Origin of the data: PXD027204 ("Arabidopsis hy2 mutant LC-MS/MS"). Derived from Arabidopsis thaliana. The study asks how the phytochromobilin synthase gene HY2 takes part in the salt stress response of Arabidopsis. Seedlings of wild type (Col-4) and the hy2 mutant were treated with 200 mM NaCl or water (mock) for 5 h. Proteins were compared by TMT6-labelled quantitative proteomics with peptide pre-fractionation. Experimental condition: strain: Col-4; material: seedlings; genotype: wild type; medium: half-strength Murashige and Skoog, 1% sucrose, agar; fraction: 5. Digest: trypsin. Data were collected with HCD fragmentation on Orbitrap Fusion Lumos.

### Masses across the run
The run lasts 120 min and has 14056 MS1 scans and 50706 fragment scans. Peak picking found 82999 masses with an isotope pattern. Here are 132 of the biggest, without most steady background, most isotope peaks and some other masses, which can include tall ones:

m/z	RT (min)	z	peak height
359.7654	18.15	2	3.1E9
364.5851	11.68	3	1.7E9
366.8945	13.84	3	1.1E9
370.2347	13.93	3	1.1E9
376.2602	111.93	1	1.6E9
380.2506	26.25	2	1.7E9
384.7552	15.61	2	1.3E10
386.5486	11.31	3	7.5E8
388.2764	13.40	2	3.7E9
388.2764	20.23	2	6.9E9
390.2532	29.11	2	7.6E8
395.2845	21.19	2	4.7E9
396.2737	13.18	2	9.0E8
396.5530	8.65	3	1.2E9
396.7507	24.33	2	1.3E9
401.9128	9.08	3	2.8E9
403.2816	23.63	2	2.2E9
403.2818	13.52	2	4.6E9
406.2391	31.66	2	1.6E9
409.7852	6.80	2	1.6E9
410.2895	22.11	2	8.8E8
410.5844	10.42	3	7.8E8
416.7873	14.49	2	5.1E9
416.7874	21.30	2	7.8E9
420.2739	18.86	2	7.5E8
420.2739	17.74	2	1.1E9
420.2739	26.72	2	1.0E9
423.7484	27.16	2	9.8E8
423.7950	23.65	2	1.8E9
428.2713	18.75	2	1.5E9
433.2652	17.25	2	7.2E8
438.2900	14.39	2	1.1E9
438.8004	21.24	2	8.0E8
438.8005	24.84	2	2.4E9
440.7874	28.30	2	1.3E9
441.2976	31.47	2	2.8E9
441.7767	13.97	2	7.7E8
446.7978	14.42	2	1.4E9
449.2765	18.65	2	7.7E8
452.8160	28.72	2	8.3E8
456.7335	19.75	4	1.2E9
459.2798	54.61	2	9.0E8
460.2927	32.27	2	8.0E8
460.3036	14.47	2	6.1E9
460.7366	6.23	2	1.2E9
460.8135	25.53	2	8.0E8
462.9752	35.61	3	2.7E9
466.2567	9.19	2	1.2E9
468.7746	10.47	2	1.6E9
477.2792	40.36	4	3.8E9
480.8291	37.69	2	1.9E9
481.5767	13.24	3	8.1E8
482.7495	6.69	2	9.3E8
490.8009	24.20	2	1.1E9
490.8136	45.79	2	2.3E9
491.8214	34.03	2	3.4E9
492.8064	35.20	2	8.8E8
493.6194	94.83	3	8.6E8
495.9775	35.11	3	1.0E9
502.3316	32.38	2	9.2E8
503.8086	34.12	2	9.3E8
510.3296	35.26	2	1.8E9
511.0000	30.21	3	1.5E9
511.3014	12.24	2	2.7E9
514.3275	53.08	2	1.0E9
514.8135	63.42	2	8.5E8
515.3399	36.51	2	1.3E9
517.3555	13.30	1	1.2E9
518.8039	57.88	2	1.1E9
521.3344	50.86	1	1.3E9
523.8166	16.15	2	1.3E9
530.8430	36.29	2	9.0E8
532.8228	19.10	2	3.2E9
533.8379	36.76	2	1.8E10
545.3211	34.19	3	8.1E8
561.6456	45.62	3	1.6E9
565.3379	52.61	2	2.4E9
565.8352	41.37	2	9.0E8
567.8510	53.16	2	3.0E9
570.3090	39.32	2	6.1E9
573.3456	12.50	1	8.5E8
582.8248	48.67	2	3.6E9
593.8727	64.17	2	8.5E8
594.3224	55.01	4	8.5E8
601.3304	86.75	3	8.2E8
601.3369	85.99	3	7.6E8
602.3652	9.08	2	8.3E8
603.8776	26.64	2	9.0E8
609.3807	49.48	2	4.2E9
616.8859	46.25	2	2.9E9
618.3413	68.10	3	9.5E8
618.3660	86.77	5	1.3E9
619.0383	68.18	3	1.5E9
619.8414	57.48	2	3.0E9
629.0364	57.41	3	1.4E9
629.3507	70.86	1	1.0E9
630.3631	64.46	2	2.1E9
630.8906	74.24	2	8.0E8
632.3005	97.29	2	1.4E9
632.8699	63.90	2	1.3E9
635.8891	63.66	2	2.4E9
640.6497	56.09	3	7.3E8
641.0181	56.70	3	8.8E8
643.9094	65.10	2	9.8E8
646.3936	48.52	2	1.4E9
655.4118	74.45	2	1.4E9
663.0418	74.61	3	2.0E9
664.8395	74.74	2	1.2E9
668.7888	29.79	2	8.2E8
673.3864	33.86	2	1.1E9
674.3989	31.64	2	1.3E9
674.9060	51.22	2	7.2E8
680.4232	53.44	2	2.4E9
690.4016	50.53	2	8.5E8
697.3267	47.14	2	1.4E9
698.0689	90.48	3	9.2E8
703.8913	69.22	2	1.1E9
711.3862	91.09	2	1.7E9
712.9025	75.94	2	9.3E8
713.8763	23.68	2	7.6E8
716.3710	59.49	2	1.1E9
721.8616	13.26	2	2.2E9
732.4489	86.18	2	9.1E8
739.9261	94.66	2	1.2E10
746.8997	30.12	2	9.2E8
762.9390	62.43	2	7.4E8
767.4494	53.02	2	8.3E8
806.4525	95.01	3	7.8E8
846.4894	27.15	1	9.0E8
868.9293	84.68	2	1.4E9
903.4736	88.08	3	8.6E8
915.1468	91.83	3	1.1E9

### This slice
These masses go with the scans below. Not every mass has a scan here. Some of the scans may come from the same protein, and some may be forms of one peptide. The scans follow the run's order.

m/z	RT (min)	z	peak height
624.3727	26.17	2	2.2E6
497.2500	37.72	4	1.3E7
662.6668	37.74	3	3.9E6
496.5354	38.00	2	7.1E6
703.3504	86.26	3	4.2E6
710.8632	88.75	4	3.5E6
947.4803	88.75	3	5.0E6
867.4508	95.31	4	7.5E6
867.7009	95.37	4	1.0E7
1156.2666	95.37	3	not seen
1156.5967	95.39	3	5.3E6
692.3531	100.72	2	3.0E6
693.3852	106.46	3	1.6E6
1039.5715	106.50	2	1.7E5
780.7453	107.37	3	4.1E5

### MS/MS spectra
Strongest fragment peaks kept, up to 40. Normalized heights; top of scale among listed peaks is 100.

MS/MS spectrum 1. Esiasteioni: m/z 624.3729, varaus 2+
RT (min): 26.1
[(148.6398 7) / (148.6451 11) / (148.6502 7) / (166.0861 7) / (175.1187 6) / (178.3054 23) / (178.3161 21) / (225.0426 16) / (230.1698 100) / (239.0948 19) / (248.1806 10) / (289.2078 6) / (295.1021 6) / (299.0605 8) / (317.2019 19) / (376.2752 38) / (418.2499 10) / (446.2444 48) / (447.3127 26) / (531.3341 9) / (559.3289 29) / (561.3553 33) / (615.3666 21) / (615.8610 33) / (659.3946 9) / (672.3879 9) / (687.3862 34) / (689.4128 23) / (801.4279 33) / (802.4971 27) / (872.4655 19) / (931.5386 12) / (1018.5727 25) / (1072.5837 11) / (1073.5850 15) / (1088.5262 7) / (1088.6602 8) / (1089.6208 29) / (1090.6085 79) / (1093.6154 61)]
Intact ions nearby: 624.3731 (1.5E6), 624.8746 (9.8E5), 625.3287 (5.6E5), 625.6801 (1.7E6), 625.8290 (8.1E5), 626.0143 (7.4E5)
Match: (+229.16)-SEIQNAK(+229.16)
Estimated confidence: fairly confident, 90%
Competing matches: (+229.16)-SELQNAK(+229.16) (doubtful, 5%)
I/L variants: identical fragment masses.
What each peak is (best match): [(376.2752, "y1"), (447.3127, "y2"), (561.3553, "y3"), (689.4128, "y4"), (802.4971, "y5"), (931.5386, "y6"), (317.2019, "b1"), (446.2444, "b2"), (559.3289, "b3"), (687.3862, "b4"), (801.4279, "b5"), (872.4655, "b6"), (672.3879, "y4-17"), (289.2078, "a1"), (418.2499, "a2"), (531.3341, "a3"), (659.3946, "a4"), (615.3666, "p-18^2"), (615.8610, "p-17^2"), (230.1698, "whole tag")]

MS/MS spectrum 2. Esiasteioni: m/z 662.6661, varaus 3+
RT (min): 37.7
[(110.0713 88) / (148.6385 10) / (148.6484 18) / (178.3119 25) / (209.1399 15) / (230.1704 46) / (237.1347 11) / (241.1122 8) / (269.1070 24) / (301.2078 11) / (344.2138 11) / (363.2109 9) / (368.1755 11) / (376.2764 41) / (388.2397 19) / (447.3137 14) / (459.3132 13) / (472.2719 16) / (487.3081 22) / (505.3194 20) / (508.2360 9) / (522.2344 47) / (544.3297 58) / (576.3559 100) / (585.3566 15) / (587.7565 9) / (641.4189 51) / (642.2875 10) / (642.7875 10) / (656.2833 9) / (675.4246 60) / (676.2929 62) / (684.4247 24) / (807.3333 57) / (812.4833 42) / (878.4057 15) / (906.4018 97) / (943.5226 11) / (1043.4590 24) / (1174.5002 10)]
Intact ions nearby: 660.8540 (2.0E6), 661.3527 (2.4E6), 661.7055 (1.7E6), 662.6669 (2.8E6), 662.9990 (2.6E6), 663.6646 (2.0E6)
Match: (+229.16)-NC(+57.02)GDMVHMHVAEK(+229.16)
Estimated confidence: confident, 99%
What each peak is: [(376.2764, "y1"), (505.3194, "y2"), (576.3559, "y3"), (675.4246, "y4"), (812.4833, "y5"), (943.5226, "y6"), (344.2138, "b1"), (676.2929, "b4"), (807.3333, "b5"), (906.4018, "b6"), (1043.4590, "b7"), (522.2344, "b7^2"), (1174.5002, "b8"), (587.7565, "b8^2"), (656.2833, "b9^2"), (487.3081, "y2-18"), (878.4057, "a6"), (209.1399, "int(VH-28)"), (237.1347, "int(VH)"), (241.1122, "int(HM-28)"), (269.1070, "int(HM)"), (368.1755, "int(MVH)"), (110.0713, "imm H"), (230.1704, "whole tag")]

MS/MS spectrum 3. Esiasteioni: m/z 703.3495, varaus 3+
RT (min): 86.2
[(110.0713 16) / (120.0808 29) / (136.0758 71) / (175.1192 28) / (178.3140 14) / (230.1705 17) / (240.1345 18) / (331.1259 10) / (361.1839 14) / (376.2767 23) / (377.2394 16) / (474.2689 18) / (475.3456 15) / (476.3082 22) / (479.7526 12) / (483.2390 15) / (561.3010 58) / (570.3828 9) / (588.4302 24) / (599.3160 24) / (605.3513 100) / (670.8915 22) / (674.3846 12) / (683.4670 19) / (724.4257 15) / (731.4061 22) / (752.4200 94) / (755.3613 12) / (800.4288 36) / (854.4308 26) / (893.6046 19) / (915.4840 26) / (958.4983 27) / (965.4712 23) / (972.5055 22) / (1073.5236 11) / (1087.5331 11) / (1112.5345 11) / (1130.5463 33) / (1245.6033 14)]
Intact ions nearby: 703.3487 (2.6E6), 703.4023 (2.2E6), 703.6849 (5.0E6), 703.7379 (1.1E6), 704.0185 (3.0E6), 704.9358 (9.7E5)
Match: (+229.16)-FVEFYGNGM(+15.99)SGLSLADR
Estimated confidence: confident, 99%
What each peak is: [(175.1192, "y1"), (361.1839, "y3"), (474.2689, "y4"), (561.3010, "y5"), (674.3846, "y6"), (731.4061, "y7"), (965.4712, "y9"), (483.2390, "y9^2"), (377.2394, "b1"), (476.3082, "b2"), (605.3513, "b3"), (752.4200, "b4"), (915.4840, "b5"), (972.5055, "b6"), (800.4288, "y8-18"), (958.4983, "y10-64"), (724.4257, "a4"), (120.0808, "imm F"), (136.0758, "imm Y"), (230.1705, "whole tag")]

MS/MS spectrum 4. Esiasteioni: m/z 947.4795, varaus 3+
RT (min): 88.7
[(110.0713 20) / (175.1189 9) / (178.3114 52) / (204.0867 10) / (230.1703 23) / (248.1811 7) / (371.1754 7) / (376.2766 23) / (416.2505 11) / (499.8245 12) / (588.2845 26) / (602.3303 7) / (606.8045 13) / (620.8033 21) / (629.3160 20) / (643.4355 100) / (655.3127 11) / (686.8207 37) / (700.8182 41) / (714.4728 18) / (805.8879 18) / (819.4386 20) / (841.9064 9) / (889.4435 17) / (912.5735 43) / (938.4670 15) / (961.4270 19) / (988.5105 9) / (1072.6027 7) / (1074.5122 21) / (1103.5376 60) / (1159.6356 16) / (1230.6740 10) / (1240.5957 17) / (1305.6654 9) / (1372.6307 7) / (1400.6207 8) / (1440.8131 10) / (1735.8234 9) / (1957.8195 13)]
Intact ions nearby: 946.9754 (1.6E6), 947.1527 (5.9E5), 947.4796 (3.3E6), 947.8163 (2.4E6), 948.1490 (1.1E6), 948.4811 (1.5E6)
Match: (+229.16)-WWGTEVDHC(+57.02)PLASC(+57.02)PTAPGIK(+229.16)
Estimated confidence: confident, 99%
What each peak is: [(376.2766, "y1"), (643.4355, "y4"), (714.4728, "y5"), (912.5735, "y7"), (1072.6027, "y8"), (1159.6356, "y9"), (1230.6740, "y10"), (1440.8131, "y12"), (416.2505, "b1"), (602.3303, "b2"), (889.4435, "b5"), (988.5105, "b6"), (1103.5376, "b7"), (1240.5957, "b8"), (620.8033, "b8^2"), (1400.6207, "b9"), (700.8182, "b9^2"), (805.8879, "b11^2"), (1372.6307, "a9"), (371.1754, "int(C(+57.02)PL)"), (110.0713, "imm H"), (230.1703, "whole tag")]

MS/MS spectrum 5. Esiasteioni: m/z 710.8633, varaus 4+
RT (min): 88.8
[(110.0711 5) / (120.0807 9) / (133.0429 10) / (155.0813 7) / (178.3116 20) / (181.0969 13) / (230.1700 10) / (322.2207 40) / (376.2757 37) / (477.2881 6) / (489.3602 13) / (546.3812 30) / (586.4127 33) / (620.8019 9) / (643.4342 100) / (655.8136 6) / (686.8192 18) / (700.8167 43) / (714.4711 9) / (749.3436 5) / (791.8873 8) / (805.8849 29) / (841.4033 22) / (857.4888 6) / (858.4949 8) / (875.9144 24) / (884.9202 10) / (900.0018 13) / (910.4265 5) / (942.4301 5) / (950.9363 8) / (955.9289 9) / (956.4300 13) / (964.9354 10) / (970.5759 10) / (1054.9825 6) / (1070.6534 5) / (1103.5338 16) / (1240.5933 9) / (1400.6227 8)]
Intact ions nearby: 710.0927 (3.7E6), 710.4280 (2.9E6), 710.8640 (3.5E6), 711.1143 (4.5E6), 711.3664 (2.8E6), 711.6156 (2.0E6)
Same neutral mass as scan 4, in a different charge state and at about the same time. The peaks in common include that scan's b8, b8^2, b9, b9^2, b11^2, y1, y4 and y5.
Match: (+229.16)-WWGTEVDHC(+57.02)PLASC(+57.02)PTAPGIK(+229.16)
Estimated confidence: confident, 99%
What each peak is: [(376.2757, "y1"), (489.3602, "y2"), (546.3812, "y3"), (643.4342, "y4"), (322.2207, "y4^2"), (714.4711, "y5"), (1103.5338, "b7"), (1240.5933, "b8"), (620.8019, "b8^2"), (1400.6227, "b9"), (700.8167, "b9^2"), (749.3436, "b10^2"), (805.8849, "b11^2"), (841.4033, "b12^2"), (884.9202, "b13^2"), (964.9354, "b14^2"), (875.9144, "b13-18^2"), (955.9289, "b14-18^2"), (1054.9825, "b16-18^2"), (155.0813, "int(PG)"), (110.0711, "imm H"), (133.0429, "imm C(cam)"), (230.1700, "whole tag"), (956.4300, "b14-18^2 iso1")]

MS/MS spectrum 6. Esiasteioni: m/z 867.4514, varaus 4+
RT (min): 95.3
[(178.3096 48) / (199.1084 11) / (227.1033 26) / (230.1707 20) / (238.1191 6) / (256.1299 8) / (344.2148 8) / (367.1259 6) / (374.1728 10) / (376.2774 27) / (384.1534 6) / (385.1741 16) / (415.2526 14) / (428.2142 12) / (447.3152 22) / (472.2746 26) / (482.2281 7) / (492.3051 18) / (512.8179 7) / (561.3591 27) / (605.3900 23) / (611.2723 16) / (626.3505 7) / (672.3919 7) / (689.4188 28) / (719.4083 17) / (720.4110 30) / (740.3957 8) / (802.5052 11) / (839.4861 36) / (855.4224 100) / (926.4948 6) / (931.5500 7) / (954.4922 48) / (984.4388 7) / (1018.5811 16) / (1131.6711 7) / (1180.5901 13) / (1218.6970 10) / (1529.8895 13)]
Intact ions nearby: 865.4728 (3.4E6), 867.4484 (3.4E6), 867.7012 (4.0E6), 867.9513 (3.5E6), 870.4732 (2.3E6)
Relative to scan 1, the neutral mass is about 2219.05 Da heavier. The peaks in common include that scan's y1, y2, y3, y4, y5 and y6.
Match: (+229.16)-NAGPGNDVPEPSAEPEFPTLSLSEIQNAK(+229.16)
Estimated confidence: confident, 99%
What each peak is: [(376.2774, "y1"), (447.3152, "y2"), (561.3591, "y3"), (689.4188, "y4"), (802.5052, "y5"), (931.5500, "y6"), (1018.5811, "y7"), (1131.6711, "y8"), (1218.6970, "y9"), (1529.8895, "y12"), (344.2148, "b1"), (415.2526, "b2"), (472.2746, "b3"), (626.3505, "b5"), (740.3957, "b6"), (855.4224, "b7"), (954.4922, "b8"), (1180.5901, "b10"), (672.3919, "y4-17"), (926.4948, "a8"), (199.1084, "int(PT)"), (227.1033, "int(PE)"), (238.1191, "int(PSA-18)"), (256.1299, "int(PSA)"), (374.1728, "int(PEF)"), (384.1534, "int(PGND)"), (385.1741, "int(EPSA)"), (482.2281, "int(PEPSA)"), (611.2723, "int(PEPSAE)"), (230.1707, "whole tag")]

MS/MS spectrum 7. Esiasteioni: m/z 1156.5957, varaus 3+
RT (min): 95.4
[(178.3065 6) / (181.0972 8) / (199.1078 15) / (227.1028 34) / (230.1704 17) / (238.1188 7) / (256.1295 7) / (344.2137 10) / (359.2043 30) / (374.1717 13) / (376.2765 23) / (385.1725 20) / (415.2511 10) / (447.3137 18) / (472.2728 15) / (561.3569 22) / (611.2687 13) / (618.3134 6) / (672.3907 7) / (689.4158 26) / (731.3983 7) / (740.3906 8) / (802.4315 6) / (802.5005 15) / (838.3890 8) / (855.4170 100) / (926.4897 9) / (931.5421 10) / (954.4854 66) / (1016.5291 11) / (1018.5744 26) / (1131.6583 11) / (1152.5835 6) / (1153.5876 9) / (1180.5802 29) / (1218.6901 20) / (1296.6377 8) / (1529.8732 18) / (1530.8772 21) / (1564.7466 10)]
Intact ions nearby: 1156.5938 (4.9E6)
Match: (+229.16)-NAGPGNDVPEPSAEPEFPTLSLSEIQNAK(+229.16) as its M+1 isotope
Estimated confidence: confident, 99%
What each peak is: [(376.2765, "y1"), (447.3137, "y2"), (561.3569, "y3"), (689.4158, "y4"), (802.5005, "y5"), (931.5421, "y6"), (1018.5744, "y7"), (1131.6583, "y8"), (1218.6901, "y9"), (1529.8732, "y12"), (344.2137, "b1"), (415.2511, "b2"), (472.2728, "b3"), (740.3906, "b6"), (855.4170, "b7"), (954.4854, "b8"), (1180.5802, "b10"), (1564.7466, "b14"), (672.3907, "y4-17"), (838.3890, "b7-17"), (926.4897, "a8"), (1152.5835, "a10"), (181.0972, "int(PT-18)"), (199.1078, "int(PT)"), (227.1028, "int(PE)"), (238.1188, "int(PSA-18)"), (256.1295, "int(PSA)"), (374.1717, "int(PEF)"), (385.1725, "int(EPSA)"), (611.2687, "int(PEPSAE)"), (230.1704, "whole tag"), (1153.5876, "a10 iso1"), (1530.8772, "y12 iso1")]

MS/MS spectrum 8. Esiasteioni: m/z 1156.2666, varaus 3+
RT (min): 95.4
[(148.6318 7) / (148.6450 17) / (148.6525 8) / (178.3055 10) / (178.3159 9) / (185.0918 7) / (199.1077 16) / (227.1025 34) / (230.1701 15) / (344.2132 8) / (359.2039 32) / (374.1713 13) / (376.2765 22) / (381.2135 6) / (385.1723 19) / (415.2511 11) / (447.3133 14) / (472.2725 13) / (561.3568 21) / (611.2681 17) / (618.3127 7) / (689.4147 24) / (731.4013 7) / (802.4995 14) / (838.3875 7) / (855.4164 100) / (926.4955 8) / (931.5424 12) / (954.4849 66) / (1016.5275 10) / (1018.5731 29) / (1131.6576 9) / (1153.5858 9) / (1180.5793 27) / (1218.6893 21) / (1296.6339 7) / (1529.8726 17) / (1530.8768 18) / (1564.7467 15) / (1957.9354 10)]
Same neutral mass as scan 6, at another charge and at about the same time. Recurring here: that scan's y3, y4, y5, y6, y7, y8, y9 and y12.
Match: (+229.16)-NAGPGNDVPEPSAEPEFPTLSLSEIQNAK(+229.16)
Estimated confidence: confident, 99%
What each peak is: [(376.2765, "y1"), (447.3133, "y2"), (561.3568, "y3"), (689.4147, "y4"), (802.4995, "y5"), (931.5424, "y6"), (1018.5731, "y7"), (1131.6576, "y8"), (1218.6893, "y9"), (1529.8726, "y12"), (344.2132, "b1"), (415.2511, "b2"), (472.2725, "b3"), (855.4164, "b7"), (954.4849, "b8"), (1180.5793, "b10"), (1564.7467, "b14"), (838.3875, "b7-17"), (926.4955, "a8"), (185.0918, "int(PS)"), (199.1077, "int(PT)"), (227.1025, "int(PE)"), (374.1713, "int(PEF)"), (385.1723, "int(EPSA)"), (611.2681, "int(PEPSAE)"), (230.1701, "whole tag"), (1530.8768, "y12 iso1")]

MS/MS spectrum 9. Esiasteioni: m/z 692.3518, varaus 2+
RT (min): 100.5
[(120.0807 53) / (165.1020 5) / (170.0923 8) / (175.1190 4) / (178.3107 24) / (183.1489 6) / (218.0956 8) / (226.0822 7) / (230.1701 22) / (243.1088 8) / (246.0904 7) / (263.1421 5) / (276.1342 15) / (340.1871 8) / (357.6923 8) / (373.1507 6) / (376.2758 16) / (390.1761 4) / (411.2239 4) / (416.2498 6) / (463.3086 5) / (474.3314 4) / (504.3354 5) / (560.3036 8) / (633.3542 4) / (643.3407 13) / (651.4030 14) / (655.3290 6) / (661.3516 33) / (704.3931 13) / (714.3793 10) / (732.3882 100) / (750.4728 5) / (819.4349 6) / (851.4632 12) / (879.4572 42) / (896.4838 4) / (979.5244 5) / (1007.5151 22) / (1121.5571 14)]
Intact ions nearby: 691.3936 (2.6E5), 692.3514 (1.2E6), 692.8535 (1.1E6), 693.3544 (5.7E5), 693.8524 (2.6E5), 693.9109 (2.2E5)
Match: (+229.16)-WGSTAFQNML
Estimated confidence: confident, 99%
What each peak is: [(263.1421, "y2"), (416.2498, "b1"), (560.3036, "b3"), (661.3516, "b4"), (732.3882, "b5"), (879.4572, "b6"), (1007.5151, "b7"), (1121.5571, "b8"), (643.3407, "b4-18"), (714.3793, "b5-18"), (633.3542, "a4"), (704.3931, "a5"), (851.4632, "a6"), (979.5244, "a7"), (218.0956, "int(NM-28)"), (243.1088, "int(QN)"), (246.0904, "int(NM)"), (276.1342, "int(FQ)"), (390.1761, "int(FQN)"), (120.0807, "imm F"), (230.1701, "whole tag")]

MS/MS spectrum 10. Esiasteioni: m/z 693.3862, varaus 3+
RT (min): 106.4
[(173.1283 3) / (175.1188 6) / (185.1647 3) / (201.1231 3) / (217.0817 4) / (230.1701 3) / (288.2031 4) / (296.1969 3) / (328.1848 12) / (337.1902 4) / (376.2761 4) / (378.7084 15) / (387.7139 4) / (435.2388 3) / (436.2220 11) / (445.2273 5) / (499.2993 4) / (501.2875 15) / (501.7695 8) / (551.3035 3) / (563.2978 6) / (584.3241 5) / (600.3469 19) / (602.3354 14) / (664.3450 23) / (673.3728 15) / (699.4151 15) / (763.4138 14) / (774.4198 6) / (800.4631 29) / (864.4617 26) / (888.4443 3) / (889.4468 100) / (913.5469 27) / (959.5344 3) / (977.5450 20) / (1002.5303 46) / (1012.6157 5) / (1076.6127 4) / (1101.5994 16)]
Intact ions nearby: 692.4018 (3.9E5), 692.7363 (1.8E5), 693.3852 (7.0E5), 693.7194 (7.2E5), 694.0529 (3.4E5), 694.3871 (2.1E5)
Match: (+229.16)-N(+0.98)GVTATDLVLTVTQM(+15.99)LR
Estimated confidence: fairly confident, 95%
What each peak is: [(175.1188, "y1"), (288.2031, "y2"), (435.2388, "y3"), (563.2978, "y4"), (664.3450, "y5"), (763.4138, "y6"), (864.4617, "y7"), (977.5450, "y8"), (1076.6127, "y9"), (501.2875, "b3"), (602.3354, "b4"), (673.3728, "b5"), (774.4198, "b6"), (889.4468, "b7"), (1002.5303, "b8"), (1101.5994, "b9"), (499.2993, "y4-64"), (600.3469, "y5-64"), (699.4151, "y6-64"), (800.4631, "y7-64"), (913.5469, "y8-64"), (959.5344, "y8-18"), (1012.6157, "y9-64"), (584.3241, "b4-18"), (173.1283, "int(VT-28)"), (201.1231, "int(VT)"), (217.0817, "int(TD)"), (328.1848, "int(DLV)"), (230.1701, "whole tag")]

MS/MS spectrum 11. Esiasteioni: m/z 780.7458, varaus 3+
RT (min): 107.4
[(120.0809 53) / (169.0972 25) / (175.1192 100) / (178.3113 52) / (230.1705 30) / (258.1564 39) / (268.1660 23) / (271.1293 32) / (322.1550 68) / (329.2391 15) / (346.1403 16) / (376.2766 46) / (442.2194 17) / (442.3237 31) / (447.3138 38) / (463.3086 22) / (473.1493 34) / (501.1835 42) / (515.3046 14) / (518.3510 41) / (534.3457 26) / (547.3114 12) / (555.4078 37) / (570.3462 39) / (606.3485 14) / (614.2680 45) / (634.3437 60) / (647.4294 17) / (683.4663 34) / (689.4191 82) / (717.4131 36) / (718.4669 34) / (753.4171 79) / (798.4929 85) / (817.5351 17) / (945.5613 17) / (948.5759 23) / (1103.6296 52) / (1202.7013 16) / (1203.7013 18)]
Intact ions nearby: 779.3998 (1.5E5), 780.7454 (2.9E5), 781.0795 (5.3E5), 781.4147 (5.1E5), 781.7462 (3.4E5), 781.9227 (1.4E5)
Match: (+229.16)-VLLQDFTGVPAVVDLAC(+47.98)M(+15.99)R
Estimated confidence: fairly confident, 90%
What each peak is: [(175.1192, "y1"), (322.1550, "y2"), (473.1493, "y3"), (329.2391, "b1"), (442.3237, "b2"), (555.4078, "b3"), (683.4663, "b4"), (798.4929, "b5"), (945.5613, "b6"), (1103.6296, "b8"), (1202.7013, "b9"), (258.1564, "y2-64"), (268.1660, "int(VPA)"), (120.0809, "imm F"), (230.1705, "whole tag"), (1203.7013, "b9 iso1")]

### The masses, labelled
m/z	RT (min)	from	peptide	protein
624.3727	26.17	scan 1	(+229.16)-SEIQNAK(+229.16)	TOL9 (or a close relative)
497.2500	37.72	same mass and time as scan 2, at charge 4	(+229.16)-NC(+57.02)GDMVHMHVAEK(+229.16)	TOL9
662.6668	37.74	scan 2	(+229.16)-NC(+57.02)GDMVHMHVAEK(+229.16)	TOL9
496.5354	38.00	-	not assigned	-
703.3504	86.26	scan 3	(+229.16)-FVEFYGNGM(+15.99)SGLSLADR	ACO3
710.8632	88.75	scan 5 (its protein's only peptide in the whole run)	(+229.16)-WWGTEVDHC(+57.02)PLASC(+57.02)PTAPGIK(+229.16)	OPT3 (rests on one peptide)
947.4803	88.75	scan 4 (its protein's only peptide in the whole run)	(+229.16)-WWGTEVDHC(+57.02)PLASC(+57.02)PTAPGIK(+229.16)	OPT3 (rests on one peptide)
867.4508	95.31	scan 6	(+229.16)-NAGPGNDVPEPSAEPEFPTLSLSEIQNAK(+229.16)	TOL9
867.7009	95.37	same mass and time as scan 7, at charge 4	(+229.16)-NAGPGNDVPEPSAEPEFPTLSLSEIQNAK(+229.16) as its M+1 isotope	TOL9
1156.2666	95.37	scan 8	(+229.16)-NAGPGNDVPEPSAEPEFPTLSLSEIQNAK(+229.16)	TOL9
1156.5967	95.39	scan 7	(+229.16)-NAGPGNDVPEPSAEPEFPTLSLSEIQNAK(+229.16) as its M+1 isotope	TOL9
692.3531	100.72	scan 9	(+229.16)-WGSTAFQNML	ACO3 (or a close relative)
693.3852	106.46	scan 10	(+229.16)-N(+0.98)GVTATDLVLTVTQM(+15.99)LR	ACO3
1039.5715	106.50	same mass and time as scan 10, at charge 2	(+229.16)-N(+0.98)GVTATDLVLTVTQM(+15.99)LR	ACO3
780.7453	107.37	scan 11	(+229.16)-VLLQDFTGVPAVVDLAC(+47.98)M(+15.99)R	ACO3 (or a close relative)

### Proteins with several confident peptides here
- Scans 1, 2, 6, 7 and 8: 3 peptides of TOM1-like protein 9 (TOL9, Q8L860). These scans cover residues 68-80 and 165-193 of its 675 residues. 1 of the peptides could also come from a close relative.
- Scans 3, 9, 10 and 11: 4 peptides of Aconitate hydratase 3, mitochondrial (ACO3, Q9SIB9). These scans cover residues 179-197, 255-264, 349-365 and 373-389 of its 990 residues. 2 of the peptides could also come from a close relative.